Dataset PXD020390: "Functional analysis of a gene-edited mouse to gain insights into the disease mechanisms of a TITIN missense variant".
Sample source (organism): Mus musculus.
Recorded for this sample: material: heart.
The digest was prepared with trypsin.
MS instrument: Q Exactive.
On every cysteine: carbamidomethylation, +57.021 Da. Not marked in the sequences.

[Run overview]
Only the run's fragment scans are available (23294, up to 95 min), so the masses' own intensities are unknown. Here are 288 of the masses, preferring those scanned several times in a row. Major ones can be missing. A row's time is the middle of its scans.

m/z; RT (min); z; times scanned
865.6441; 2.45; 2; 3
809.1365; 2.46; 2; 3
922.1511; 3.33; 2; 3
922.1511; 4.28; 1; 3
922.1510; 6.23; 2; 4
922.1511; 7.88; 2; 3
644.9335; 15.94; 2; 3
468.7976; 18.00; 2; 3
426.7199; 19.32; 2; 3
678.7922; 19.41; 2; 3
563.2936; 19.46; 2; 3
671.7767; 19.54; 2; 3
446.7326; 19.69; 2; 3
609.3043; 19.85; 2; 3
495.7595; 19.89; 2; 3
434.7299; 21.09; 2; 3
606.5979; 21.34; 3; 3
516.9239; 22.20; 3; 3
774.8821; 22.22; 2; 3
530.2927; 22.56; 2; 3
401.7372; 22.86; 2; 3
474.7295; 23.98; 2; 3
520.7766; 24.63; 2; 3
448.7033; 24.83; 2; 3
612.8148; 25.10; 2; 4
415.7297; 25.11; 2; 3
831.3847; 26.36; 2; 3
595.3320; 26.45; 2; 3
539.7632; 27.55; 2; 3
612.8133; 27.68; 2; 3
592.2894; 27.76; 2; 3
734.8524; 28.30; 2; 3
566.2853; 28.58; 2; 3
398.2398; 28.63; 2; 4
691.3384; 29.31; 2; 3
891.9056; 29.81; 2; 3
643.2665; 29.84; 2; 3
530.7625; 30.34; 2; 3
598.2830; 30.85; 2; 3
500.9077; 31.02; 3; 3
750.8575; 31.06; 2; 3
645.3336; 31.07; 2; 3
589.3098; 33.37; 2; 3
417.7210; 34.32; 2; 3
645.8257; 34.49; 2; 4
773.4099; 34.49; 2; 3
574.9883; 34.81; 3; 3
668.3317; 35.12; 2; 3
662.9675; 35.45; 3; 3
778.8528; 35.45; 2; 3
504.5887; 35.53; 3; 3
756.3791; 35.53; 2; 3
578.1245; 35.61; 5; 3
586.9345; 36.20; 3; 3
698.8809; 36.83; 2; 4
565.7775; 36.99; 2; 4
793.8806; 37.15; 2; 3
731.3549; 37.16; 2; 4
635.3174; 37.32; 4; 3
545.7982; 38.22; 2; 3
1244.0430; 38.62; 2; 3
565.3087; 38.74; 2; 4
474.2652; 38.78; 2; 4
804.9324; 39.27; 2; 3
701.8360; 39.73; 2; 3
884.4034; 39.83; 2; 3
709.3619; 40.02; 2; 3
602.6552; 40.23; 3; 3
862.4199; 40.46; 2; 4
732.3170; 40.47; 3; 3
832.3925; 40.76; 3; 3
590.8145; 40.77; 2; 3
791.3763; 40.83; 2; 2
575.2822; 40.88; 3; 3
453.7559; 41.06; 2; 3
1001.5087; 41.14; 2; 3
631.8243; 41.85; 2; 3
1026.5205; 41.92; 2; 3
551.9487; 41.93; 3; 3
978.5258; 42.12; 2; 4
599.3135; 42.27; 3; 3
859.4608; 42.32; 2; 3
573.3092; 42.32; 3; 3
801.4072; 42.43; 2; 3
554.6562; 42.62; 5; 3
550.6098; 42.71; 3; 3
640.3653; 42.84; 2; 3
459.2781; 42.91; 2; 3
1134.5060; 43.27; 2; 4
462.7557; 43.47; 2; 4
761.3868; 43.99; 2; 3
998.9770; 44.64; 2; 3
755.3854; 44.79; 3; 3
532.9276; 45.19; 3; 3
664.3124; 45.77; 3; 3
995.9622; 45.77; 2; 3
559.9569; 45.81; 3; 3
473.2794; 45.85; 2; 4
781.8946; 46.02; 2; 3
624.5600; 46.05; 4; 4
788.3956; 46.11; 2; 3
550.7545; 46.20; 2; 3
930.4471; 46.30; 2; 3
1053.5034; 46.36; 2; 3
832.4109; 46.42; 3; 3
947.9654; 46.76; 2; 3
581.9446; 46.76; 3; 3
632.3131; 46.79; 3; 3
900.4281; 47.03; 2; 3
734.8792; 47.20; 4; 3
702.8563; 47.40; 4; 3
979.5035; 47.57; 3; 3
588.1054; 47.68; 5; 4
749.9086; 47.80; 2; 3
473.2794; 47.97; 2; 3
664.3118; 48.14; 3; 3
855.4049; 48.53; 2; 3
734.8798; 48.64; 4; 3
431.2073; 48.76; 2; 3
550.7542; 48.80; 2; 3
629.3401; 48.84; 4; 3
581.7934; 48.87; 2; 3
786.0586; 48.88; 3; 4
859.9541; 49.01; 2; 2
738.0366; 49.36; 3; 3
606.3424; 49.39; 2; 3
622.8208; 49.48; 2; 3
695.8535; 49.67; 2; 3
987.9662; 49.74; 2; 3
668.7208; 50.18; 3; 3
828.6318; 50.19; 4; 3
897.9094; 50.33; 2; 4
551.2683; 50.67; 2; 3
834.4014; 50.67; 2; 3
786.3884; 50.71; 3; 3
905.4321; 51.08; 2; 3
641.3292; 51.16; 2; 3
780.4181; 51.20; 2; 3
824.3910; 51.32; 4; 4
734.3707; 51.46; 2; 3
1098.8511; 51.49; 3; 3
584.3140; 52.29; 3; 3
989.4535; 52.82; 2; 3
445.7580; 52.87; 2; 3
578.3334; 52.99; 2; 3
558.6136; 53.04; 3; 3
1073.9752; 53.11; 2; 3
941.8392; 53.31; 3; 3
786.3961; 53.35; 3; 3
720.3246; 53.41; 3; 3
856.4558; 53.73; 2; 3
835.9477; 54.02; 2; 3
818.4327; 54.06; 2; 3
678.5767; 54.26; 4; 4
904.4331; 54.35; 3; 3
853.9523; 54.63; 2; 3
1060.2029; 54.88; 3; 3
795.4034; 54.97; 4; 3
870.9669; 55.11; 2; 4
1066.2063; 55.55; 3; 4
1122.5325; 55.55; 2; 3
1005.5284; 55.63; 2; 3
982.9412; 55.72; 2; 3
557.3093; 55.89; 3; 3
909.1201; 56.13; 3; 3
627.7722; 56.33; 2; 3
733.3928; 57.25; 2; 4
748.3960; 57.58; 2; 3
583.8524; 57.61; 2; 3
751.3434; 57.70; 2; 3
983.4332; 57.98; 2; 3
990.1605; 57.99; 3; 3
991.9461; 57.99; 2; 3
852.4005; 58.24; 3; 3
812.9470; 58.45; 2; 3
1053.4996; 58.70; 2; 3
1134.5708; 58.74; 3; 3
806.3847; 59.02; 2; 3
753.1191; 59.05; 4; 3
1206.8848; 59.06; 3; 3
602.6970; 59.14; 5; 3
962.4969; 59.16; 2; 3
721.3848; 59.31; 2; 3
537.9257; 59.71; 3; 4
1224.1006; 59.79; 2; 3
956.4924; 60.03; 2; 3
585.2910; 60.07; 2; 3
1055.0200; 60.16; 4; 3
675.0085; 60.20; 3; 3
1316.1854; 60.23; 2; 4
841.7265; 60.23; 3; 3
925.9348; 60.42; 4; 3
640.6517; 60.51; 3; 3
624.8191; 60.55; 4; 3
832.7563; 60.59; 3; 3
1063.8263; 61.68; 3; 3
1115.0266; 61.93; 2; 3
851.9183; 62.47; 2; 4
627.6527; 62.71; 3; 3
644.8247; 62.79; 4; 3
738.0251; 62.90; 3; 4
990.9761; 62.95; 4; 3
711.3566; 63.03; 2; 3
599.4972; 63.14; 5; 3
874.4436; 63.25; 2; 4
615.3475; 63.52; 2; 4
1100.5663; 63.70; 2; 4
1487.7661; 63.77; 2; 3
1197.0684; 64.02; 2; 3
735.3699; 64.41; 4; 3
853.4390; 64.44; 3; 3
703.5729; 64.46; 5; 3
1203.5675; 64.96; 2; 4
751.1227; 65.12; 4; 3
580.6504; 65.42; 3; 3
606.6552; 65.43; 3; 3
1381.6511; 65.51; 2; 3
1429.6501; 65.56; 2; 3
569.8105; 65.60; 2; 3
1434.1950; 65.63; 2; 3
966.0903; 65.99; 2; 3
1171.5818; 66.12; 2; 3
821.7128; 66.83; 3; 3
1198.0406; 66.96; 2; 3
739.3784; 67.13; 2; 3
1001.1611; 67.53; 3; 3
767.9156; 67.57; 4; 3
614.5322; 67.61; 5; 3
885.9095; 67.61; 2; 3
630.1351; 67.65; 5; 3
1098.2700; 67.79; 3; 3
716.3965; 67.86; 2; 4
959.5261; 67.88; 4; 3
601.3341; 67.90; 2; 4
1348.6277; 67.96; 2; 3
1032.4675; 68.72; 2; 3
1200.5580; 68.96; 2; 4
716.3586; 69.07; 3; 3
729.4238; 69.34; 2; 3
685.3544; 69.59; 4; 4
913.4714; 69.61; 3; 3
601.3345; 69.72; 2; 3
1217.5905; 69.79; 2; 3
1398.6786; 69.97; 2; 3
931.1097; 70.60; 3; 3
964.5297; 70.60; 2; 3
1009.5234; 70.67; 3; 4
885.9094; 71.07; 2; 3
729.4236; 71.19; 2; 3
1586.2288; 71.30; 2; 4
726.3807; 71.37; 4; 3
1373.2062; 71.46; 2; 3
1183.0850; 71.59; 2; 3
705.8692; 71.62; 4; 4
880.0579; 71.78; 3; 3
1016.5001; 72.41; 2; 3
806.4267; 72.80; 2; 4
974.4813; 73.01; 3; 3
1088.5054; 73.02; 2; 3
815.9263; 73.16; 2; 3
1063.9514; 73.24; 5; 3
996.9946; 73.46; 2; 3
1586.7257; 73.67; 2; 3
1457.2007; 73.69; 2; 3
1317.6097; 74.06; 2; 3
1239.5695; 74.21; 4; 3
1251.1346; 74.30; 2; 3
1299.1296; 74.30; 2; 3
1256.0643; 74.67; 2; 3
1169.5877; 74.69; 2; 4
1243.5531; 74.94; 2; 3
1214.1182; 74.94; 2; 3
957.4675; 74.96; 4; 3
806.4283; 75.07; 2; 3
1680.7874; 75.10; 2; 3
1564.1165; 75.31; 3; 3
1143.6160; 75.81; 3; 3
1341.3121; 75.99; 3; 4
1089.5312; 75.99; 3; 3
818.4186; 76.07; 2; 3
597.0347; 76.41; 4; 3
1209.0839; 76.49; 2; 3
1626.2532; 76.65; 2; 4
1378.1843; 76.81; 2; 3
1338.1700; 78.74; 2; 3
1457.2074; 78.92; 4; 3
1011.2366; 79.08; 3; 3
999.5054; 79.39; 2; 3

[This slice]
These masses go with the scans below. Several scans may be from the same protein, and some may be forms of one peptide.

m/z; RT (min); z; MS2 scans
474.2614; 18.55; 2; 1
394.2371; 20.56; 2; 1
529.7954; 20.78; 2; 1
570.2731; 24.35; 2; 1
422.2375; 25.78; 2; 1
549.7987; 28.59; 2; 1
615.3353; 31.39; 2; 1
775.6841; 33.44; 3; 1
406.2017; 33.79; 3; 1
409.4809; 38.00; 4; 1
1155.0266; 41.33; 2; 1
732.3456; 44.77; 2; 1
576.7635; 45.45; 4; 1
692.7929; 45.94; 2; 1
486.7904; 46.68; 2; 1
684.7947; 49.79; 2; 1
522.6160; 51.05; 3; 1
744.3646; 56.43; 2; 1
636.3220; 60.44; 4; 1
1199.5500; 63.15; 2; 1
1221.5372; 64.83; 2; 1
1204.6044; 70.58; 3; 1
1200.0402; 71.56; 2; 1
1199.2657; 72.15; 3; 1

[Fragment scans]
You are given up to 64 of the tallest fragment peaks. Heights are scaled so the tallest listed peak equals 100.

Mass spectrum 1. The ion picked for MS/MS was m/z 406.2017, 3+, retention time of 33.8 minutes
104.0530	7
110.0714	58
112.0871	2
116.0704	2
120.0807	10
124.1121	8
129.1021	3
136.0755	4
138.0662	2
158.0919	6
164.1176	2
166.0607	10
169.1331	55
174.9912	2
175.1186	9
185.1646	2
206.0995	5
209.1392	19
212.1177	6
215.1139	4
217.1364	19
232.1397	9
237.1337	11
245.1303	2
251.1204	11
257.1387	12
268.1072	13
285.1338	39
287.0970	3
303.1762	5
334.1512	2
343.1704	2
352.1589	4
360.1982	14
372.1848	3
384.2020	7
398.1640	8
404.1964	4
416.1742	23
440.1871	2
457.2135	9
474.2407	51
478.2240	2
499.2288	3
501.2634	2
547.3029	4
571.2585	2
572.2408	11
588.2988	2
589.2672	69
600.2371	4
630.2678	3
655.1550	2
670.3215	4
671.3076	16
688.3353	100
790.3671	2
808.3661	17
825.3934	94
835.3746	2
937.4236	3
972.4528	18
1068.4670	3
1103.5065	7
Matched peaks: y1 +R 175.1186 | y2 +G 232.1397 | y3 +A 303.1762 | y4 +G 360.1982 | y5 +N 474.2407 | y6 +D 589.2672 | y7 +V 688.3353 | y8 +H 825.3934 | y9 +F 972.4528 | y10 +M 1103.5065 | b2 +LM 245.1303 | y1-NH3 158.0919 | y2-NH3 215.1139 | y4-NH3 343.1704 | y5-NH3 457.2135 | y6-H2O 571.2585 | y6-NH3 572.2408 | y7-H2O 670.3215 | y7-NH3 671.3076 | y8-NH3 808.3661 | y8-H2O++ 404.1964 | y9-NH3++ 478.2240 | a2 217.1364 | internal HV-CO 209.1392 | internal HV 237.1337 | internal FH-CO 257.1387 | internal FH 285.1338 | internal DNG 287.0970 | internal HVD 352.1589 | internal FHV 384.2020 | internal MFH 416.1742 | internal FHVD 499.2288 | imm. M 104.0530 | imm. H 110.0714 | imm. R-NH3 112.0871 | imm. F 120.0807
Call: LMFHVDNGAGR
How sure: confident

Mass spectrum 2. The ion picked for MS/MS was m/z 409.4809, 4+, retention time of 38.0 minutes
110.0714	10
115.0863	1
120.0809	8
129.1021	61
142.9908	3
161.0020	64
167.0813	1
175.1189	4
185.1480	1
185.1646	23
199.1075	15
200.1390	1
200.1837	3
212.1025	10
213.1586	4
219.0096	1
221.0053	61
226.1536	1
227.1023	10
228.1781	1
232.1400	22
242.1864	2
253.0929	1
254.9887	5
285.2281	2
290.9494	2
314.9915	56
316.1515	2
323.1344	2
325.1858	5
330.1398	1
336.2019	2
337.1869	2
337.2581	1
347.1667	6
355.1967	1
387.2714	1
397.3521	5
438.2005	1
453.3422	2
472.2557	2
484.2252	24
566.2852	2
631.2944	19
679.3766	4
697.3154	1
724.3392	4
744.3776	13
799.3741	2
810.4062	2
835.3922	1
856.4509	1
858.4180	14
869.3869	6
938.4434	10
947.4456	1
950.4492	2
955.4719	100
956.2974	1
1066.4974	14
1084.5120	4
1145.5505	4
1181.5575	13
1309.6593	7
Matched peaks: y1 +R 175.1189 | y2 +G 232.1400 | y3 +D 347.1667 | y4 +H 484.2252 | y5 +F 631.2944 | y5++ 316.1515 | y6 +L 744.3776 | y7 +N 858.4180 | y8 +P 955.4719 | y9 +E 1084.5120 | y10 +P 1181.5575 | y11 +K 1309.6593 | b2 +IV 213.1586 | y3-NH3 330.1398 | y8-NH3 938.4434 | y9-H2O 1066.4974 | a2 185.1646 | internal PE-CO 199.1075 | internal PN 212.1025 | internal KP 226.1536 | internal PE 227.1023 | internal IK 242.1864 | internal HD 253.0929 | internal PNL 325.1858 | internal KPE-H2O 337.1869 | internal KPE 355.1967 | internal PEPN 438.2005 | internal PNLF 472.2557 | internal PNLFHD 724.3392 | imm. H 110.0714 | imm. F 120.0809
Call: IVIKPEPNLFHDGR
How sure: confident

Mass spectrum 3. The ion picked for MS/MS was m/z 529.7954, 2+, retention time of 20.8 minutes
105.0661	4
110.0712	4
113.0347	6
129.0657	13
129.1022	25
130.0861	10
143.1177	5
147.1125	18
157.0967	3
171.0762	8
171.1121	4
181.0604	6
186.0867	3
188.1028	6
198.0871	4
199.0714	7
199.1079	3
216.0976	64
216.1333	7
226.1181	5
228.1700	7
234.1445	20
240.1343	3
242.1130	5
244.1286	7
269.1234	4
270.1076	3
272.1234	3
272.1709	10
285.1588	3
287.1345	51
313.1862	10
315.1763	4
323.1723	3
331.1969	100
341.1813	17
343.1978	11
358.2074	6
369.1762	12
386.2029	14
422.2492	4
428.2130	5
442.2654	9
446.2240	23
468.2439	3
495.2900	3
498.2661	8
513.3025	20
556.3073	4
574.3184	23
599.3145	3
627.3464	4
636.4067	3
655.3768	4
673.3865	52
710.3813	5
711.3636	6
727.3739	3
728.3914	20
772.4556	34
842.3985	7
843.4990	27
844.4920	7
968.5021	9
Matched peaks: y1 +K 147.1125 | y2 +S 234.1445 | y3 +P 331.1969 | y4 +D 446.2240 | y5 +K 574.3184 | y6 +V 673.3865 | y7 +V 772.4556 | y8 +A 843.4990 | y8++ 422.2492 | b2 +TN 216.0976 | b3 +A 287.1345 | b4 +V 386.2029 | b7 +VKD 728.3914 | y1-H2O 129.1022 | y1-NH3 130.0861 | y2-H2O 216.1333 | y3-H2O 313.1862 | y4-H2O 428.2130 | y5-H2O 556.3073 | y6-H2O 655.3768 | b2-H2O 198.0871 | b2-NH3 199.0714 | b3-H2O 269.1234 | b3-NH3 270.1076 | b4-NH3 369.1762 | b5-NH3 468.2439 | b7-H2O 710.3813 | b7-NH3 711.3636 | a2 188.1028 | a4 358.2074 | internal AV-CO 143.1177 | internal AV 171.1121 | internal NA 186.0867 | internal VK 228.1700 | internal KD 244.1286 | internal KDP 341.1813 | internal VKD 343.1978 | internal VVKD 442.2654
Call: TNAVVKDPSK
How sure: confident

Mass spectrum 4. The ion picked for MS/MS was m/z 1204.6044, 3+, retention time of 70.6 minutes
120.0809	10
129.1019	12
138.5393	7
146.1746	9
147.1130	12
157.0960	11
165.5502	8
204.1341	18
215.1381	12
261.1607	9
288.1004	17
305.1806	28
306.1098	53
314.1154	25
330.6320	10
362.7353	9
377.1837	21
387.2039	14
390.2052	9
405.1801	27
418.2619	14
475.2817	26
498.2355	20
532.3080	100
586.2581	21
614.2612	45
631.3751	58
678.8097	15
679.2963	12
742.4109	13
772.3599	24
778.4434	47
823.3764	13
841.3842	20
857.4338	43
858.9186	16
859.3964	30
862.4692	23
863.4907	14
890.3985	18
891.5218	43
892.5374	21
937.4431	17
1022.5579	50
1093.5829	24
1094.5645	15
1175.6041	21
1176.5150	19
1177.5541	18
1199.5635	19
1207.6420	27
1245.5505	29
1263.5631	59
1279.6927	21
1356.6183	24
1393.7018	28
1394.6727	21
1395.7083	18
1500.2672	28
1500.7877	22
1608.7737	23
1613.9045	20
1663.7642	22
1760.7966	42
Matched peaks: y1 +K 147.1130 | y2 +G 204.1341 | y3 +T 305.1806 | y4 +L 418.2619 | y5 +G 475.2817 | y6 +G 532.3080 | y7 +V 631.3751 | y8 +F 778.4434 | y9 +L 891.5218 | y10 +M 1022.5579 | y11 +A 1093.5829 | y12 +N 1207.6420 | y14 +DA 1393.7018 | b3 +ASM[Oxidation] 306.1098 | b4 +V 405.1801 | b11 1176.5150 | b12 +S 1263.5631 | y1-H2O 129.1019 | b3-H2O 288.1004 | b12-CH4SO 1199.5635 | b12-H2O 1245.5505 | b17-H2O 1760.7966 | b18-H2O++ 937.4431 | a4 377.1837 | internal VG 157.0960 | internal TI 215.1381 | internal LF 261.1607 | internal PSTYH 586.2581 | imm. F 120.0809
Call: ASM[Oxidation]VPSTYHSVSPPGYTILDVDANAMLFVGGLTGK
How sure: fairly confident

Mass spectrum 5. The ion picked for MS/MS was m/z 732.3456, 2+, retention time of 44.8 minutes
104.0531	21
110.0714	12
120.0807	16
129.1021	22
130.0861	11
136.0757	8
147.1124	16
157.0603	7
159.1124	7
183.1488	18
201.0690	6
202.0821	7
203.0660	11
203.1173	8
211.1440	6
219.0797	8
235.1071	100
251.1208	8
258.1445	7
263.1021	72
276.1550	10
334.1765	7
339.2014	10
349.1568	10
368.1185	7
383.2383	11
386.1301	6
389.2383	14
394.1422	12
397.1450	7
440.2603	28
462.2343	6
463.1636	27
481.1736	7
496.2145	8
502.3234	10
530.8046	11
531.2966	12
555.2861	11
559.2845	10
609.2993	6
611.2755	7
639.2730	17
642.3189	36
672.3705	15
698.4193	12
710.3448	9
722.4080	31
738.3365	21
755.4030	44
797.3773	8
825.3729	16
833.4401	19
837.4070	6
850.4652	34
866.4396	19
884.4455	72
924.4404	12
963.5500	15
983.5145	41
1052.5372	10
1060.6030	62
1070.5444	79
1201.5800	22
Matched peaks: y1 +K 147.1124 | y3 +HV 383.2383 | y4 +G 440.2603 | y5 +D 555.2861 | y6 +S 642.3189 | y7 +L 755.4030 | y8 +E 884.4455 | y9 +V 983.5145 | y10 +S 1070.5444 | y11 +M 1201.5800 | b2 +DF 263.1021 | b3 +M 394.1422 | b4 +S 481.1736 | y1-H2O 129.1021 | y1-NH3 130.0861 | y8-H2O 866.4396 | y10-H2O 1052.5372 | b4-H2O 463.1636 | a2 235.1071 | internal MS-H2O 201.0690 | internal MS 219.0797 | internal SDGH 397.1450 | imm. M 104.0531 | imm. H 110.0714 | imm. F 120.0807
Call: DFMSVELSDGHVK
How sure: confident
Looks chimeric with: SDGGSPIQGYIIEK (2+, m/z 732.37): b2 203.0660 | y2 276.1550 | y3 389.2383 | y4 502.3234 | y6 722.4080 | y7 850.4652 | y8 963.5500 | y9 1060.6030

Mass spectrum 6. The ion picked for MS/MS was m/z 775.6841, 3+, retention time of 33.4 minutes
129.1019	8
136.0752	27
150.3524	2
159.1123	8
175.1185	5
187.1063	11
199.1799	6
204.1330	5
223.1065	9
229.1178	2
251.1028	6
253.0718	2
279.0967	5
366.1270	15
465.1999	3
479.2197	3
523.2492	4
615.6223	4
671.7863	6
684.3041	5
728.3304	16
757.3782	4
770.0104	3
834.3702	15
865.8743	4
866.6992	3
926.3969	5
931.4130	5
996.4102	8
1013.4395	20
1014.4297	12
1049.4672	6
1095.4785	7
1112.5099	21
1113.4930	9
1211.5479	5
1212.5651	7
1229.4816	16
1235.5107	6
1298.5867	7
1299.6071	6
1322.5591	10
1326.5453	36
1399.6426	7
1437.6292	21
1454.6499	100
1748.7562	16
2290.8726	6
Matched peaks: y2 +GK 204.1330 | y6 684.3041 | y9 +SNQ 1013.4395 | y10 +V 1112.5099 | y12 +SV 1298.5867 | y21++ 1113.4930 | b2 +VS 187.1063 | b4 +YD 465.1999 | b9 926.3969 | b14 1399.6426 | y1-H2O 129.1019 | y9-NH3 996.4102 | y10-NH3 1095.4785 | y17-NH3++ 865.8743 | a2 159.1123 | precursor-NH3+++ 770.0104 | internal SYD 366.1270 | imm. Y 136.0752
Call: VSYDLGSGM[Oxidation]TSVVSNQNHNDGK
How sure: fairly confident

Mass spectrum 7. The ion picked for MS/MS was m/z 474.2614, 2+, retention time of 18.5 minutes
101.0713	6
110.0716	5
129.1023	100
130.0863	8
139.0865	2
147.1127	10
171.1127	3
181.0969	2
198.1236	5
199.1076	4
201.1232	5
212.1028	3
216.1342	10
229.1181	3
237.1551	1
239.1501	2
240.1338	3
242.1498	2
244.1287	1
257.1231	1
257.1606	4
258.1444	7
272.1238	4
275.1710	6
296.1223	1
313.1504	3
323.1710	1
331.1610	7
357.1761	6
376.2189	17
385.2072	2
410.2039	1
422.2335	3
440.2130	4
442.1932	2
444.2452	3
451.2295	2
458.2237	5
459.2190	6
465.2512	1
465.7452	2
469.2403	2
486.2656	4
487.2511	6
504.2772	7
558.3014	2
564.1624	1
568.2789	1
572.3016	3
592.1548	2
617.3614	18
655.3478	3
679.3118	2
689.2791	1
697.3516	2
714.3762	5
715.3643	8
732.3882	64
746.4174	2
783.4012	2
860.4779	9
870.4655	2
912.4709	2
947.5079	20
Matched peaks: y1 +K 147.1127 | y2 +Q 275.1710 | y3 +T 376.2189 | y4 +Q 504.2772 | y5 +L 617.3614 | y6 +D 732.3882 | y7 +K 860.4779 | b2 +SK 216.1342 | b3 +D 331.1610 | b4 +L 444.2452 | b5 +Q 572.3016 | y1-H2O 129.1023 | y1-NH3 130.0863 | y2-H2O 257.1606 | y2-NH3 258.1444 | y4-H2O 486.2656 | y4-NH3 487.2511 | y4-NH3++ 244.1287 | y6-H2O 714.3762 | y6-NH3 715.3643 | y7-NH3++ 422.2335 | b2-H2O 198.1236 | b2-NH3 199.1076 | b3-H2O 313.1504 | b7-H2O 783.4012 | precursor-H2O++ 465.2512 | precursor-NH3++ 465.7452 | internal DL-CO 201.1232 | internal DL 229.1181 | internal LQ 242.1498 | internal DLQ 357.1761 | internal DLQT 458.2237 | imm. Q 101.0713
Call: SKDLQTQK
How sure: confident

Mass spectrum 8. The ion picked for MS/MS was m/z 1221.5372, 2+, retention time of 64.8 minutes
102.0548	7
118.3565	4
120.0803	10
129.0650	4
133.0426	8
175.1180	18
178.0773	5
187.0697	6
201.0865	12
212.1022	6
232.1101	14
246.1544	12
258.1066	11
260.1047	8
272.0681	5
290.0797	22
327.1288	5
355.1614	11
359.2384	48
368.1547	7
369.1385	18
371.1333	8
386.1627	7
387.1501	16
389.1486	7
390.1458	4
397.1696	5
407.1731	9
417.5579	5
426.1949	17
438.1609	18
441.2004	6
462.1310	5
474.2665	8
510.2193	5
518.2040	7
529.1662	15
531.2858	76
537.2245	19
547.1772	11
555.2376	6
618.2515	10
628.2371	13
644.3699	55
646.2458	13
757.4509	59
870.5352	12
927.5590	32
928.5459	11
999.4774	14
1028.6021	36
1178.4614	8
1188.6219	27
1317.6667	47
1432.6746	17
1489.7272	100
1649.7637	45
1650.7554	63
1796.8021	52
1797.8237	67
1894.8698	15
Matched peaks: y1 +R 175.1180 | y2 +A 246.1544 | y3 +L 359.2384 | y4 +D 474.2665 | y5 +G 531.2858 | y6 +L 644.3699 | y7 +L 757.4509 | y8 +L 870.5352 | y9 +G 927.5590 | y10 +T 1028.6021 | y11 +C 1188.6219 | y12 +E 1317.6667 | y14 +GD 1489.7272 | y15 +C 1649.7637 | y16 +F 1796.8021 | b2 +EG 187.0697 | b3 +A 258.1066 | b4 +E 387.1501 | b5 +C 547.1772 | b6 +V 646.2458 | b4-H2O 369.1385 | b5-H2O 529.1662 | b6-H2O 628.2371 | a1 102.0548 | a6 618.2515 | internal GA 129.0650 | internal AE 201.0865 | internal CV-CO 232.1101 | internal CV 260.1047 | internal EC-H2O 272.0681 | internal EC 290.0797 | internal ECV-H2O 371.1333 | internal ECV 389.1486 | internal CVF 407.1731 | imm. F 120.0803 | imm. C(cam) 133.0426 | y15 isotope 1650.7554
Call: EGAECVFCGDECTGLLLGDLAR
How sure: confident

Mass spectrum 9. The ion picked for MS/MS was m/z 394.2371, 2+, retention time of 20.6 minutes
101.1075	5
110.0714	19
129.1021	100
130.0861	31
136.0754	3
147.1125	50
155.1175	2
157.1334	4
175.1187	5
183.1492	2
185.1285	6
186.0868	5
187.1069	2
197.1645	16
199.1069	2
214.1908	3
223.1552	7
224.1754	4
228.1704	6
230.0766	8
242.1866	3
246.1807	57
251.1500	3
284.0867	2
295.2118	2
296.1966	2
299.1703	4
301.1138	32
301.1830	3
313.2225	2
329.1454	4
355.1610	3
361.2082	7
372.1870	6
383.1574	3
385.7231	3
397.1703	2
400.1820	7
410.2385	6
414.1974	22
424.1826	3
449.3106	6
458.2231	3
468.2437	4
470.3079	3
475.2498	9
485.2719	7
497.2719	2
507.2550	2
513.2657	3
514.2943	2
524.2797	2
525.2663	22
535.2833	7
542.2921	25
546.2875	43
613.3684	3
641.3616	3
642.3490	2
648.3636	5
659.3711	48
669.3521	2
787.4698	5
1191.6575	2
Matched peaks: y1 +K 147.1125 | y2 +V 246.1807 | y3 +D 361.2082 | y4 +N 475.2498 | y5 +A 546.2875 | y6 +L 659.3711 | b2 +KL 242.1866 | b3 +A 313.2225 | b5 +ND 542.2921 | b6 +V 641.3616 | y1-H2O 129.1021 | y1-NH3 130.0861 | y2-H2O 228.1704 | y4-NH3 458.2231 | y6-NH3 642.3490 | b2-H2O 224.1754 | b3-H2O 295.2118 | b3-NH3 296.1966 | b4-NH3 410.2385 | b5-H2O 524.2797 | b5-NH3 525.2663 | a1 101.1075 | a2 214.1908 | a5 514.2943 | a6 613.3684 | precursor-NH3++ 385.7231 | precursor 787.4698 | internal LA-CO 157.1334 | internal LA 185.1285 | internal AN 186.0868 | internal ND 230.0766 | internal LAN 299.1703 | internal AND 301.1138 | internal NDV 329.1454 | internal ANDV 400.1820 | internal LAND 414.1974
Call: KLANDVK
How sure: confident

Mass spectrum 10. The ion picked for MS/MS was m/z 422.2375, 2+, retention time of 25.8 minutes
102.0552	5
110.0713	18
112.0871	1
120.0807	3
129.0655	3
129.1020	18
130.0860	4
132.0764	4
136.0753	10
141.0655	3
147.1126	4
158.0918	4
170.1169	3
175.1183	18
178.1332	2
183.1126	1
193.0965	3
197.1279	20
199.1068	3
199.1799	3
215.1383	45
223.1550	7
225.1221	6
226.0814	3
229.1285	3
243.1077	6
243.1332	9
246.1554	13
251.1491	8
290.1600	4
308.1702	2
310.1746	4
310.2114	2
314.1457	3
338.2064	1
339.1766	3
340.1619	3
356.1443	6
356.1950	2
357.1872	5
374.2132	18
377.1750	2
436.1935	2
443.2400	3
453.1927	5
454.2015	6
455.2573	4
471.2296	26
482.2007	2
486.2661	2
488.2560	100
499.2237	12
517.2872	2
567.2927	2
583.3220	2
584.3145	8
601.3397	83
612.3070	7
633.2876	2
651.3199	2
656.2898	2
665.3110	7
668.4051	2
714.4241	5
Matched peaks: y1 +R 175.1183 | y2 +A 246.1554 | y3 +Q 374.2132 | y4 +N 488.2560 | y5 +I 601.3397 | y6 +L 714.4241 | b2 +EL 243.1332 | y1-NH3 158.0918 | y2-NH3 229.1285 | y3-NH3 357.1872 | y4-NH3 471.2296 | y5-NH3 584.3145 | b2-H2O 225.1221 | b3-H2O 338.2064 | a1 102.0552 | a2 215.1383 | internal NQ 243.1077 | internal NQA 314.1457 | imm. R-NH3 112.0871
Call: ELINQAR
How sure: confident

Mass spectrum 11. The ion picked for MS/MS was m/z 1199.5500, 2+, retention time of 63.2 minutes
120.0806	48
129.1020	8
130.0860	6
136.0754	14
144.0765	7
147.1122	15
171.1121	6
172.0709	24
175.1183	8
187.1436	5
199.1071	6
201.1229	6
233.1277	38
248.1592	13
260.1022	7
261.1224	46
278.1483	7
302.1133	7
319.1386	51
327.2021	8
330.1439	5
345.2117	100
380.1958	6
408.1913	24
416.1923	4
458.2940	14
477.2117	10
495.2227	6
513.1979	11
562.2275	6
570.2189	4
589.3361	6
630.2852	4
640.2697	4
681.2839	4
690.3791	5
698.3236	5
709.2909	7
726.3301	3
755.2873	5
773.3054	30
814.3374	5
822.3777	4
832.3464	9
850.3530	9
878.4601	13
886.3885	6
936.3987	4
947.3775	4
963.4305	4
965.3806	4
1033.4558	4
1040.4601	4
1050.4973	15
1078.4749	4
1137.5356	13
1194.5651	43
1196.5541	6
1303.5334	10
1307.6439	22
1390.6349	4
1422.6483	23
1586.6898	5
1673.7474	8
Matched peaks: y1 +K 147.1122 | y2 +T 248.1592 | y3 +P 345.2117 | y4 +I 458.2940 | y5 +M 589.3361 | y6 +T 690.3791 | y8 +TS 878.4601 | y10 +GD 1050.4973 | y11 +S 1137.5356 | y12 +G 1194.5651 | y13 +L 1307.6439 | b2 +NG 172.0709 | b3 +F 319.1386 | b4 +P 416.1923 | b6 +YF 726.3301 | y1-H2O 129.1020 | y1-NH3 130.0860 | y3-H2O 327.2021 | b3-NH3 302.1133 | b5-NH3 562.2275 | b6-NH3 709.2909 | a2 144.0765 | a6 698.3236 | internal LG 171.1121 | internal PT 199.1071 | internal PY-CO 233.1277 | internal PY 261.1224 | internal FPY 408.1913 | internal PYFS 495.2227 | internal FSYD 513.1979 | internal PYFSYD 773.3054 | imm. F 120.0806 | imm. Y 136.0754
Call: NGFPYFSYDLGSGDTSTMIPTK
How sure: confident

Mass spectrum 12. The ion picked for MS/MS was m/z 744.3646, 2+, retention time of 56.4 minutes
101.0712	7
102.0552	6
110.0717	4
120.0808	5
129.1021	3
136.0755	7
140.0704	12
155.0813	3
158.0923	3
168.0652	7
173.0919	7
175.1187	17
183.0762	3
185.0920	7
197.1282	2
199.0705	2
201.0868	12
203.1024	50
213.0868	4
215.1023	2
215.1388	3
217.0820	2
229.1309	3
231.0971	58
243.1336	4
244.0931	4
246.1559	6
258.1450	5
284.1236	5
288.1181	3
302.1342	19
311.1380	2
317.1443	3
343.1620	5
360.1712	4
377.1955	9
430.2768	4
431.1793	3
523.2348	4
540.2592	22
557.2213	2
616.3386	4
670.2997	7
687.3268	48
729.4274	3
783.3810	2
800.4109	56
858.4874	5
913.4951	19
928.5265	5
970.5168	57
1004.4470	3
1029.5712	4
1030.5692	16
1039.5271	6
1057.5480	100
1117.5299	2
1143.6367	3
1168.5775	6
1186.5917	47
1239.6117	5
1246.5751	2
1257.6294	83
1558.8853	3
Matched peaks: y1 +R 175.1187 | y2 +A 246.1559 | y3 +M 377.1955 | y4 +Y 540.2592 | y5 +F 687.3268 | y6 +L 800.4109 | y7 +L 913.4951 | y8 +G 970.5168 | y9 +S 1057.5480 | y10 +E 1186.5917 | y11 +A 1257.6294 | b2 +TE 231.0971 | b3 +A 302.1342 | b4 +E 431.1793 | y1-NH3 158.0923 | y2-NH3 229.1309 | y3-NH3 360.1712 | y4-NH3 523.2348 | y10-H2O 1168.5775 | y11-H2O 1239.6117 | b2-H2O 213.0868 | b3-H2O 284.1236 | b6-H2O 557.2213 | b7-H2O 670.2997 | b8-H2O 783.3810 | a2 203.1024 | internal EA-CO 173.0919 | internal EA-H2O 183.0762 | internal ES-H2O 199.0705 | internal EA 201.0868 | internal ES 217.0820 | internal SGL 258.1450 | internal AES 288.1181 | internal FY 311.1380 | imm. E 102.0552 | imm. F 120.0808 | imm. Y 136.0755
Call: TEAESGLLFYMAR
How sure: confident
Looks chimeric with: VDQLTAQLADLAAR (2+, m/z 742.91): b2 215.1023 | b3 343.1620 | y4 430.2768 | y6 616.3386 | y7 729.4274 | y10 1029.5712

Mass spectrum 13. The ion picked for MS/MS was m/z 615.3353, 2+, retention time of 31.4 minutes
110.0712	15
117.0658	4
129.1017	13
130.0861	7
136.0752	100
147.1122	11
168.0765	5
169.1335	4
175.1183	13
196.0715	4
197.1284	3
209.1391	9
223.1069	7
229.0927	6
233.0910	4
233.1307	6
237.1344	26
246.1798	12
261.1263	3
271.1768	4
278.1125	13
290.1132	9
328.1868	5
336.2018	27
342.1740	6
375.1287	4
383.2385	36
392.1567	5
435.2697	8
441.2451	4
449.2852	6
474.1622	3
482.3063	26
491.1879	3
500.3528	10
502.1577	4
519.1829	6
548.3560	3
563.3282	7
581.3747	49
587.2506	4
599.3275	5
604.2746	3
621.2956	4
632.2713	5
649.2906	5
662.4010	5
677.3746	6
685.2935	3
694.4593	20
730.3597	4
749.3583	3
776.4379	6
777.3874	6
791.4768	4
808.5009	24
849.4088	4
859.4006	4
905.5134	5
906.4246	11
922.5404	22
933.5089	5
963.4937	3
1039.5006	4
Matched peaks: y1 +K 147.1122 | y2 +V 246.1798 | y3 +H 383.2385 | y4 +V 482.3063 | y5 +V 581.3747 | y6 +I 694.4593 | y7 +N 808.5009 | y8 +N 922.5404 | b6 649.2906 | y1-H2O 129.1017 | y1-NH3 130.0861 | y7-NH3 791.4768 | y8-NH3 905.5134 | b3-H2O 290.1132 | b5-NH3 519.1829 | a2 117.0658 | a6 621.2956 | internal VH-CO 209.1391 | internal NN 229.0927 | internal VH 237.1344 | internal YN 278.1125 | internal VVH 336.2018 | internal NNI 342.1740 | internal YNN 392.1567 | internal VVHV 435.2697 | internal NNIV 441.2451 | internal IVVH 449.2852 | imm. H 110.0712 | imm. Y 136.0752
Call: GSYNNIVVHVK
How sure: confident

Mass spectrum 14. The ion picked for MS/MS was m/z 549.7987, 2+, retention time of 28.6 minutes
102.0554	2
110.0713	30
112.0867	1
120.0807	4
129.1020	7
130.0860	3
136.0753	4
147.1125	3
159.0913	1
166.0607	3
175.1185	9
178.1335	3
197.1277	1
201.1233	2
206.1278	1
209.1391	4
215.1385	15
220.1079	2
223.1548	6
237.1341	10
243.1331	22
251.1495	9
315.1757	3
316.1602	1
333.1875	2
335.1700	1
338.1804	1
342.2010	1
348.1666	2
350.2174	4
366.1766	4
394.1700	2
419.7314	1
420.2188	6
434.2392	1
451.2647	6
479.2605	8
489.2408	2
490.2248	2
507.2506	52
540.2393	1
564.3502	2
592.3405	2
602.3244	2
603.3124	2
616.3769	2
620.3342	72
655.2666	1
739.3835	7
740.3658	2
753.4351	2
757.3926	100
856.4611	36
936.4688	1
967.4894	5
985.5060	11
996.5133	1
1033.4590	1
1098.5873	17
Matched peaks: y1 +R 175.1185 | y3 +GT 333.1875 | y4 +S 420.2188 | y5 +S 507.2506 | y6 +L 620.3342 | y7 +H 757.3926 | y8 +V 856.4611 | y9 +E 985.5060 | b2 +LE 243.1331 | b3 +V 342.2010 | b4 +H 479.2605 | b5 +L 592.3405 | y3-H2O 315.1757 | y3-NH3 316.1602 | y5-H2O 489.2408 | y5-NH3 490.2248 | y6-H2O 602.3244 | y6-NH3 603.3124 | y7-H2O 739.3835 | y7-NH3 740.3658 | y8-H2O++ 419.7314 | y9-H2O 967.4894 | a2 215.1385 | a4 451.2647 | a5 564.3502 | precursor 1098.5873 | internal LS 201.1233 | internal VH-CO 209.1391 | internal HL-CO 223.1548 | internal VH 237.1341 | internal HL 251.1495 | internal HLS 338.1804 | internal EVH-H2O 348.1666 | internal VHL 350.2174 | internal EVH 366.1766 | imm. E 102.0554 | imm. H 110.0713 | imm. R-NH3 112.0867
Call: LEVHLSSGTR
How sure: confident

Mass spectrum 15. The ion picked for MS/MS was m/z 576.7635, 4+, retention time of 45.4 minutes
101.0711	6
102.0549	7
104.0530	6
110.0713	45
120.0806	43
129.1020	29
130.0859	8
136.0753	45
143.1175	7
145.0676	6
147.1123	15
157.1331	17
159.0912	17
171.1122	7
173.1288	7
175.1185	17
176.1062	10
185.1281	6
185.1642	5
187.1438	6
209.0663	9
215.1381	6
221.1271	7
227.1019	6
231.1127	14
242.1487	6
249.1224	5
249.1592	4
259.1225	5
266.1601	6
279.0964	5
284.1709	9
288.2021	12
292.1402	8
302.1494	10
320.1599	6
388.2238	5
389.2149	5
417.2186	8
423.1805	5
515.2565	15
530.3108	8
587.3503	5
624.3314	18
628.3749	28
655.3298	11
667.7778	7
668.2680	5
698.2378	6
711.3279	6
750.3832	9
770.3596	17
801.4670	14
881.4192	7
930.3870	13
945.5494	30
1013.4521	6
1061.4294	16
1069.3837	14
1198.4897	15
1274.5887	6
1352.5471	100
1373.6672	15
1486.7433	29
Matched peaks: y1 +K 147.1123 | y2 +H 284.1709 | y5 +GQW 655.3298 | y6 +N[Deamidated] 770.3596 | y7 +C 930.3870 | y8 +M 1061.4294 | y9 +H 1198.4897 | y11 +PG 1352.5471 | b2 +FT 249.1224 | b3 +A 320.1599 | b6 +IYD 711.3279 | y1-H2O 129.1020 | y1-NH3 130.0859 | y2-H2O 266.1601 | y11-NH3++ 668.2680 | b2-H2O 231.1127 | b3-H2O 302.1494 | a2 221.1271 | internal GI-CO 143.1175 | internal AI-CO 157.1331 | internal GI 171.1122 | internal AI 185.1281 | internal AGI 242.1487 | internal YD 279.0964 | internal PGH 292.1402 | internal PGHM 423.1805 | internal PGHMCN[Deamidated] 698.2378 | imm. Q 101.0711 | imm. M 104.0530 | imm. H 110.0713 | imm. F 120.0806 | imm. Y 136.0753 | imm. W 159.0912
Call: FTAIYDAGIPGHMCN[Deamidated]GQWHK
How sure: confident

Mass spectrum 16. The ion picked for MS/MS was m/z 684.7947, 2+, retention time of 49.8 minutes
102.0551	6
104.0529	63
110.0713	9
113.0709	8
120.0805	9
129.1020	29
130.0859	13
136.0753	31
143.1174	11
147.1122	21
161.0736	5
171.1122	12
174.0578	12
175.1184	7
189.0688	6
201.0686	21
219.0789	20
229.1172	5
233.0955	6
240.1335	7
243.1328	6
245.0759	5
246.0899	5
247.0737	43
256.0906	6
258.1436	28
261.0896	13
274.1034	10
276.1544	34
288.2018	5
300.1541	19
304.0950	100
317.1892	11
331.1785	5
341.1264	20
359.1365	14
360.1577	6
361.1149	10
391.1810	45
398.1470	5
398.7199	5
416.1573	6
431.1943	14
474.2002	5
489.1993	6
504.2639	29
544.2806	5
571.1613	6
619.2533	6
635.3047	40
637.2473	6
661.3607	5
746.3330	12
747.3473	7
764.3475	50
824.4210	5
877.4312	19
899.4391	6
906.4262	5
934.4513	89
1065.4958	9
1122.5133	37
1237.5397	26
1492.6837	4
Matched peaks: y1 +K 147.1122 | y2 +E 276.1544 | y3 +D 391.1810 | y4 +I 504.2639 | y5 +M 635.3047 | y6 +E 764.3475 | y7 +I 877.4312 | y8 +G 934.4513 | y9 +M 1065.4958 | y10 +G 1122.5133 | y11 +D 1237.5397 | b2 +MD 247.0737 | b3 +G 304.0950 | y1-H2O 129.1020 | y1-NH3 130.0859 | y2-H2O 258.1436 | y6-H2O 746.3330 | a2 219.0789 | internal GI-CO 143.1174 | internal GM-CO 161.0736 | internal GI 171.1122 | internal GM 189.0688 | internal ID 229.1172 | internal EM-CO 233.0955 | internal IE 243.1328 | internal DE 245.0759 | internal GMG 246.0899 | internal EM 261.0896 | internal GIE 300.1541 | internal MID 360.1577 | internal DGMG 361.1149 | internal MGIE 431.1943 | internal EMID 489.1993 | imm. E 102.0551 | imm. M 104.0529
Call: MDGMGIEMIDEK
How sure: confident

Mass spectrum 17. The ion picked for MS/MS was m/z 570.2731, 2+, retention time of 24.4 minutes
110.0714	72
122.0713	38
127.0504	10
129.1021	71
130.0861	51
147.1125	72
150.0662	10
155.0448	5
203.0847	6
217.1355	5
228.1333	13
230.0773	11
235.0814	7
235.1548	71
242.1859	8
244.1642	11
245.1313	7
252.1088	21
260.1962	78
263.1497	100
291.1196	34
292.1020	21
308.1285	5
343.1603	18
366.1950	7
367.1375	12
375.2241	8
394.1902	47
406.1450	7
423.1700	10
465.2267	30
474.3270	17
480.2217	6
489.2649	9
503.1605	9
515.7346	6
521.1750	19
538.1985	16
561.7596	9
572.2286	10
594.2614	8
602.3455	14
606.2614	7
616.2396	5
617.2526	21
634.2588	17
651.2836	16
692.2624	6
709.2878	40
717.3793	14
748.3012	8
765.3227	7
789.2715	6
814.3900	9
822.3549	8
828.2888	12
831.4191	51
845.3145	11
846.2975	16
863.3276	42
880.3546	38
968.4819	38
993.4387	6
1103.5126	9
Matched peaks: y1 +K 147.1125 | y2 +L 260.1962 | y3 +D 375.2241 | y4 +N 489.2649 | y5 +L 602.3455 | y6 +D 717.3793 | y7 +N 831.4191 | y8 +H 968.4819 | b4 423.1700 | b5 +D 538.1985 | b6 +L 651.2836 | b7 +N 765.3227 | b8 +D 880.3546 | b9 +L 993.4387 | y1-H2O 129.1021 | y1-NH3 130.0861 | y2-H2O 242.1859 | y7-NH3 814.3900 | b2-NH3 155.0448 | b3-H2O 291.1196 | b3-NH3 292.1020 | b4-NH3 406.1450 | b5-NH3 521.1750 | b6-NH3 634.2588 | b7-NH3 748.3012 | b8-NH3 863.3276 | precursor-NH3++ 561.7596 | internal LN 228.1333 | internal ND 230.0773 | internal NH 252.1088 | internal NDL 343.1603 | internal HND 367.1375 | internal HNDL 480.2217 | imm. H 110.0714
Call: GNHNDLNDLK
How sure: confident

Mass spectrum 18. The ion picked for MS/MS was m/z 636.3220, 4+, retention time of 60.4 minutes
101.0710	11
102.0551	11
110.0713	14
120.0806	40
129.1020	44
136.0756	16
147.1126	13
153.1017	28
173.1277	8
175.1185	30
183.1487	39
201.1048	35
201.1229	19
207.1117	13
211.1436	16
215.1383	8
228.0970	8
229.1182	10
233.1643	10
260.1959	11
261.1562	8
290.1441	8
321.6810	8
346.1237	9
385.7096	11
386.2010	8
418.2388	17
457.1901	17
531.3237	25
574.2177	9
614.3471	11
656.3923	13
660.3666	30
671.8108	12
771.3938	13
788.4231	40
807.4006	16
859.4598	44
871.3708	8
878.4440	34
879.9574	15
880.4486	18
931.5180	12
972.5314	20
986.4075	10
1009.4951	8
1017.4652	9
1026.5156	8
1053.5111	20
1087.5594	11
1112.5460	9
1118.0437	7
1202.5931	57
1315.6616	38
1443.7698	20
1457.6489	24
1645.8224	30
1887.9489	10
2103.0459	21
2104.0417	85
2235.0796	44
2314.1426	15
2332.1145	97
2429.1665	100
Matched peaks: y1 +R 175.1185 | y2 +D 290.1441 | y3 +K 418.2388 | y4 +I 531.3237 | y5 +E 660.3666 | y6 +Q 788.4231 | y7 +A 859.4598 | y8 +L 972.5314 | y9 +D 1087.5594 | y10 +D 1202.5931 | y11 +I 1315.6616 | y12 +K 1443.7698 | y14 +SD 1645.8224 | y15++ +L 879.9574 | y16 +E 1887.9489 | y18 +SE 2104.0417 | y19 +M 2235.0796 | y19++ 1118.0437 | y20 +P 2332.1145 | y21 +P 2429.1665 | b2 +LP 211.1436 | y5-H2O++ 321.6810 | y6-NH3 771.3938 | y6-H2O++ 385.7096 | y6-NH3++ 386.2010 | y20-H2O 2314.1426 | a2 183.1487 | internal LS-CO 173.1277 | internal LS 201.1229 | internal ID 229.1182 | internal SEE 346.1237 | internal PMSEE 574.2177 | imm. Q 101.0710 | imm. E 102.0551
Call: LPPMSEELSDKIDDLAQEIKDR
How sure: confident

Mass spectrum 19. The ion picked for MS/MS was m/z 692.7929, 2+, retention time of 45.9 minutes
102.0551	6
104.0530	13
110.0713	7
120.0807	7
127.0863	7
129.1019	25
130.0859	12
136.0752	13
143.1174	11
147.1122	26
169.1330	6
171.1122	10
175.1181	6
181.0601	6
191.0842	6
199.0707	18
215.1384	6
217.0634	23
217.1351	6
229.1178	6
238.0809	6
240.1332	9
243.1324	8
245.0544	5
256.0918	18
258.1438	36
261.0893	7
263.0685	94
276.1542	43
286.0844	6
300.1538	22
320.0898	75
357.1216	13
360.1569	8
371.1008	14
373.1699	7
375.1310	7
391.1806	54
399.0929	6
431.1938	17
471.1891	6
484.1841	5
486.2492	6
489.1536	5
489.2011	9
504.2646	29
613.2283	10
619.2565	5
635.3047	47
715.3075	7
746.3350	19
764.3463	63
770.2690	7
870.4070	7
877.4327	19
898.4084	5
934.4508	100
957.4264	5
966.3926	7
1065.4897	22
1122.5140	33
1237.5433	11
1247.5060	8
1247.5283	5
Compared with scan 16, this peptide measures about 16.00 Da heavier. Shared peaks include that scan's y4, y5, y6, y7, y8, y9, y10 and y11. Shifted by that mass: scan 16's b2 to 263.0685, b3 to 320.0898.
Matched peaks: y1 +K 147.1122 | y2 +E 276.1542 | y3 +D 391.1806 | y4 +I 504.2646 | y5 +M 635.3047 | y6 +E 764.3463 | y7 +I 877.4327 | y8 +G 934.4508 | y9 +M 1065.4897 | y10 +G 1122.5140 | y11 +D 1237.5433 | b2 +M[Oxidation]D 263.0685 | b3 +G 320.0898 | y1-H2O 129.1019 | y1-NH3 130.0859 | y2-H2O 258.1438 | y3-H2O 373.1699 | y4-H2O 486.2492 | y6-H2O 746.3350 | b2-CH4SO 199.0707 | b3-CH4SO 256.0918 | internal GI-CO 143.1174 | internal GI 171.1122 | internal IE-CO 215.1384 | internal ID 229.1178 | internal IE 243.1324 | internal EM 261.0893 | internal GIE 300.1538 | internal MID 360.1569 | internal MGIE 431.1938 | internal EMID 489.2011 | imm. E 102.0551 | imm. M 104.0530
Call: M[Oxidation]DGMGIEMIDEK
How sure: confident

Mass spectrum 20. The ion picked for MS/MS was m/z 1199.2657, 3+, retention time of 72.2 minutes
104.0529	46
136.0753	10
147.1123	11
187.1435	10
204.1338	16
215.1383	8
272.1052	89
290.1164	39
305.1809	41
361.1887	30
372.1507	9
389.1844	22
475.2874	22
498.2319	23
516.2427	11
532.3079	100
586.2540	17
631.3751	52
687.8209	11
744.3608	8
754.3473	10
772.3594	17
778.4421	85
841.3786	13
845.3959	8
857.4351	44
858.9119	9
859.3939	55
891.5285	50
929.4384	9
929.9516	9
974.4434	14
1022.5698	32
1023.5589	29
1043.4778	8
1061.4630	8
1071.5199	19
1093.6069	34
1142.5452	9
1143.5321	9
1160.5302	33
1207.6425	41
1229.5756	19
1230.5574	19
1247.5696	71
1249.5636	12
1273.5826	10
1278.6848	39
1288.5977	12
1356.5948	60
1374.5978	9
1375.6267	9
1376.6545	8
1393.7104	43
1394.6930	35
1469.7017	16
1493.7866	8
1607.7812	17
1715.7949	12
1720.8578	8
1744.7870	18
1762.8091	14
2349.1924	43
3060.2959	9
Against scan 4, this peptide measures about 16.02 Da lighter. Recurring here: that scan's y6, y7, y8, y9, y10, y11, y12 and y14. Shifted by that mass: scan 4's b12 to 1247.5696.
Matched peaks: y1 +K 147.1123 | y2 +G 204.1338 | y3 +T 305.1809 | y5 +GL 475.2874 | y6 +G 532.3079 | y7 +V 631.3751 | y8 +F 778.4421 | y9 +L 891.5285 | y10 +M 1022.5698 | y11 +A 1093.6069 | y12 +N 1207.6425 | y13 +A 1278.6848 | y14 +D 1393.7104 | y23 2349.1924 | b3 +ASM 290.1164 | b4 +V 389.1844 | b9 974.4434 | b10 +S 1061.4630 | b11 +V 1160.5302 | b12 +S 1247.5696 | b17 1762.8091 | b3-H2O 272.1052 | b17-H2O 1744.7870 | b18-H2O++ 929.4384 | a4 361.1887 | internal TI-CO 187.1435 | internal TI 215.1383 | internal DANA 372.1507 | internal PPGYT 516.2427 | imm. M 104.0529 | imm. Y 136.0753
Call: ASMVPSTYHSVSPPGYTILDVDANAMLFVGGLTGK
How sure: confident

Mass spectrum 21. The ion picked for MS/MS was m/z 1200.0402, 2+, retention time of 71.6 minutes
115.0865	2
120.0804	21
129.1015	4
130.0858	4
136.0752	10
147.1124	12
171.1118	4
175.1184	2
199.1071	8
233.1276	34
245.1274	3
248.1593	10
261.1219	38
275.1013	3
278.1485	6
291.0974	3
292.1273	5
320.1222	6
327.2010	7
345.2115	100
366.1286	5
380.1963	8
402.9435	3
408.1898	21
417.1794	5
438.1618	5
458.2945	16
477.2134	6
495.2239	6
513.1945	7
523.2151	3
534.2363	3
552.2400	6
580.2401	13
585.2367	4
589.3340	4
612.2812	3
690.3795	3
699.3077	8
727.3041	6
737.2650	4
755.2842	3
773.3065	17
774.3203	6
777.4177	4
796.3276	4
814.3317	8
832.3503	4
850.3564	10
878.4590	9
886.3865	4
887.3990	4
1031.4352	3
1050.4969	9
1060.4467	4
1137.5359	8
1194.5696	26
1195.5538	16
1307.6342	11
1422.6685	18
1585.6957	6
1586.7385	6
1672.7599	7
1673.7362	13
Relative to scan 11, the neutral mass is about 0.98 Da heavier. Shared peaks include scan 11's y4, y5, y6, y8, y10, y11, y12 and y13. Moved by the same mass: scan 11's b3 to 320.1222, b4 to 417.1794, b6 to 727.3041.
Matched peaks: y1 +K 147.1124 | y2 +T 248.1593 | y3 +P 345.2115 | y4 +I 458.2945 | y5 +M 589.3340 | y6 +T 690.3795 | y7 +S 777.4177 | y8 +T 878.4590 | y10 +GD 1050.4969 | y11 +S 1137.5359 | y12 +G 1194.5696 | y13 +L 1307.6342 | y14 +D 1422.6685 | y16 +SY 1672.7599 | b3 +N[Deamidated]GF 320.1222 | b4 +P 417.1794 | b5 +Y 580.2401 | b6 +F 727.3041 | b7 +S 814.3317 | y1-H2O 129.1015 | y1-NH3 130.0858 | y3-H2O 327.2010 | b7-H2O 796.3276 | a3 292.1273 | a5 552.2400 | a6 699.3077 | internal LG 171.1118 | internal PT 199.1071 | internal PY-CO 233.1276 | internal FP 245.1274 | internal PY 261.1219 | internal SYD 366.1286 | internal FPY 408.1898 | internal PYFS 495.2239 | internal FSYD 513.1945 | internal PYFSYD 773.3065 | imm. F 120.0804 | imm. Y 136.0752
Call: N[Deamidated]GFPYFSYDLGSGDTSTMIPTK
How sure: confident

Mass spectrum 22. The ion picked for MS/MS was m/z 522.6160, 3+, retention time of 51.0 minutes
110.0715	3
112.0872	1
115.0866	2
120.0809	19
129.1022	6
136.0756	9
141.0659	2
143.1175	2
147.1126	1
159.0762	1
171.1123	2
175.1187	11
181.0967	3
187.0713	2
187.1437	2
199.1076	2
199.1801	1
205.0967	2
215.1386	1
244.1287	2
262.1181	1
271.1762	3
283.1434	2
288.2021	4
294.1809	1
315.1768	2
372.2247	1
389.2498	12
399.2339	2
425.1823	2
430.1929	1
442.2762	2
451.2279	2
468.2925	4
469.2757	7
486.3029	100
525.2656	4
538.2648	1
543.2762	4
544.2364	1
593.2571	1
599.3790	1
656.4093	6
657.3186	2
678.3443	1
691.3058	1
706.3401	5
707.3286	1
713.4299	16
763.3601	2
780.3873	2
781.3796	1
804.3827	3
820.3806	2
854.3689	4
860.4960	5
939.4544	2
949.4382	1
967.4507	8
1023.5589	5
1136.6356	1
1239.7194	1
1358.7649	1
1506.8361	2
Matched peaks: y1 +R 175.1187 | y2 +L 288.2021 | y3 +T 389.2498 | y4 +P 486.3029 | y6 +GL 656.4093 | y7 +G 713.4299 | y8 +F 860.4960 | y9 +Y 1023.5589 | y10 +I 1136.6356 | b2 +AD 187.0713 | b4 +DK 430.1929 | b5 +I 543.2762 | b6 +Y 706.3401 | b9 +FGG 967.4507 | y2-NH3 271.1762 | y3-NH3 372.2247 | y4-H2O 468.2925 | y4-NH3 469.2757 | b5-H2O 525.2656 | b9-H2O 949.4382 | a2 159.0762 | a6 678.3443 | a9 939.4544 | internal GL-CO 143.1175 | internal GL 171.1123 | internal PT-H2O 181.0967 | internal TL-CO 187.1437 | internal PT 199.1076 | internal FG 205.0967 | internal TL 215.1386 | internal DK 244.1287 | internal FGG 262.1181 | internal YFGG 425.1823 | imm. R-NH3 112.0872 | imm. F 120.0809 | imm. Y 136.0756
Call: ADDKIYFGGLPTLR
How sure: confident

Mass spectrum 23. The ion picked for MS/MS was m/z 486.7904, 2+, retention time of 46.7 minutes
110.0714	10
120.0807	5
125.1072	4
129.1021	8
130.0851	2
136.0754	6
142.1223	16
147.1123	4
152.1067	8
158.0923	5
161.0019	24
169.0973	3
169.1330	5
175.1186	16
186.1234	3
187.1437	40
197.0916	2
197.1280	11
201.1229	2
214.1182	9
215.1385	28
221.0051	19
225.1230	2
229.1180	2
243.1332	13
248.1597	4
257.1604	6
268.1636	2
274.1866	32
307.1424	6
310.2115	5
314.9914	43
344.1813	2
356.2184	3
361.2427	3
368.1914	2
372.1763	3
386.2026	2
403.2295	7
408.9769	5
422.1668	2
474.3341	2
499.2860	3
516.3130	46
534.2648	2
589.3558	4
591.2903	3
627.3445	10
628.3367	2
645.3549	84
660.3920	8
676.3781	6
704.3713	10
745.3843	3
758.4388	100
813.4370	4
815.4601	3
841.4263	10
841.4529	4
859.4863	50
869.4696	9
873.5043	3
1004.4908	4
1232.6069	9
Matched peaks: y1 +R 175.1186 | y2 +V 274.1866 | y3 +E 403.2295 | y4 +L 516.3130 | y5 +E 645.3549 | y6 +I 758.4388 | y7 +T 859.4863 | b2 +LT 215.1385 | y1-NH3 158.0923 | y2-NH3 257.1604 | y3-NH3 386.2026 | y4-NH3 499.2860 | y5-H2O 627.3445 | b2-H2O 197.1280 | b3-H2O 310.2115 | a2 187.1437 | internal EV-CO 201.1229 | internal IE-H2O 225.1230 | internal EV 229.1180 | internal IE 243.1332 | internal TIE 344.1813 | internal IEL 356.2184 | internal ELE 372.1763
Call: LTIELEVR
How sure: confident

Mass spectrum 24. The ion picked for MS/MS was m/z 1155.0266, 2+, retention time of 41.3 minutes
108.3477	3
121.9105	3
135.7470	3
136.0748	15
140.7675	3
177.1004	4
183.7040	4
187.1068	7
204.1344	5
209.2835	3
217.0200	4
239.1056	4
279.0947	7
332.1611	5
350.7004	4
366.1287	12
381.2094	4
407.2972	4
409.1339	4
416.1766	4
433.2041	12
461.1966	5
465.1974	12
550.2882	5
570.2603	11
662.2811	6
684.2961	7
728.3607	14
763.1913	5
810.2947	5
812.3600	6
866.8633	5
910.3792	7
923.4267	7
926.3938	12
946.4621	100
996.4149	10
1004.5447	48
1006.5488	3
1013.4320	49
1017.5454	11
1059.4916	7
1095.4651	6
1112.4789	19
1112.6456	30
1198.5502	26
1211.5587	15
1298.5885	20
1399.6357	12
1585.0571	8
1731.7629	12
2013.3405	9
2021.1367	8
Compared with scan 6, this peptide measures about 15.99 Da lighter. Shared peaks include that scan's b2, b4, y2, y6, y9 and y12.
Matched peaks: y2 +GK 204.1344 | y4 +ND 433.2041 | y5 +H 570.2603 | y6 +N 684.2961 | y7 +Q 812.3600 | y8 +N 926.3938 | y9 +S 1013.4320 | y11 +VV 1211.5587 | y12 +S 1298.5885 | y13 +T 1399.6357 | y17 1731.7629 | b2 +VS 187.1068 | b4 +YD 465.1974 | b9 910.3792 | y4-NH3 416.1766 | y9-NH3 996.4149 | y10-NH3 1095.4651 | b3-H2O 332.1611 | internal SYD 366.1287 | imm. Y 136.0748
Call: VSYDLGSGMTSVVSNQNHNDGK
How sure: confident

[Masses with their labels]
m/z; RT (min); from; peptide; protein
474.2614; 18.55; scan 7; SKDLQTQK; Lama2
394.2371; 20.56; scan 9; KLANDVK; Lama2
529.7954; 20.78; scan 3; TNAVVKDPSK; Lama2
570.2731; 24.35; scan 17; GNHNDLNDLK; Lama2
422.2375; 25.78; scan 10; ELINQAR; Lama2
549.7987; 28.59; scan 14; LEVHLSSGTR; Lama2
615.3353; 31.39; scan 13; GSYNNIVVHVK; Lama2
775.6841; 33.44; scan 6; VSYDLGSGM[Oxidation]TSVVSNQNHNDGK; Lama2
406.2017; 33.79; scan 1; LMFHVDNGAGR; Lama2
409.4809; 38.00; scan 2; IVIKPEPNLFHDGR; Lama2
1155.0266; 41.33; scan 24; VSYDLGSGMTSVVSNQNHNDGK; Lama2
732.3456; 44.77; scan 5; DFMSVELSDGHVK; Lama2
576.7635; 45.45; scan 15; FTAIYDAGIPGHMCN[Deamidated]GQWHK; Lama2
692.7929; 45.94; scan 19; M[Oxidation]DGMGIEMIDEK; Lama2
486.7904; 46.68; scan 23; LTIELEVR; Lama2
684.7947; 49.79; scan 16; MDGMGIEMIDEK; Lama2
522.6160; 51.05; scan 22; ADDKIYFGGLPTLR; Lama2
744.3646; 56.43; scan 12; TEAESGLLFYMAR; Lama2
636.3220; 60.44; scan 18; LPPMSEELSDKIDDLAQEIKDR; Lama2
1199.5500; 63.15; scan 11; NGFPYFSYDLGSGDTSTMIPTK; Lama2
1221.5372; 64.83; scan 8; EGAECVFCGDECTGLLLGDLAR; Lama2
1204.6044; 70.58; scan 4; ASM[Oxidation]VPSTYHSVSPPGYTILDVDANAMLFVGGLTGK; Lama2
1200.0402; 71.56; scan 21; N[Deamidated]GFPYFSYDLGSGDTSTMIPTK; Lama2
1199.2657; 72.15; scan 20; ASMVPSTYHSVSPPGYTILDVDANAMLFVGGLTGK; Lama2

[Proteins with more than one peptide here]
- Scans 1, 2, 3, 4, 5, 6, 7, 8, 9, 10, 11, 12, 13, 14, 15, 16, 17, 18, 19, 20, 21, 22, 23 and 24: 20 peptides of Laminin subunit alpha-2 (Lama2, Q60675). These scans cover residues 1563-1584, 1726-1733, 1859-1880, 1979-1995, 2075-2084, 2128-2134, 2161-2171, 2249-2283, 2383-2417, 2460-2473, 2591-2600, 2605-2618, 2783-2803, 2816-2837 and 2981-3023 of its 3118 residues.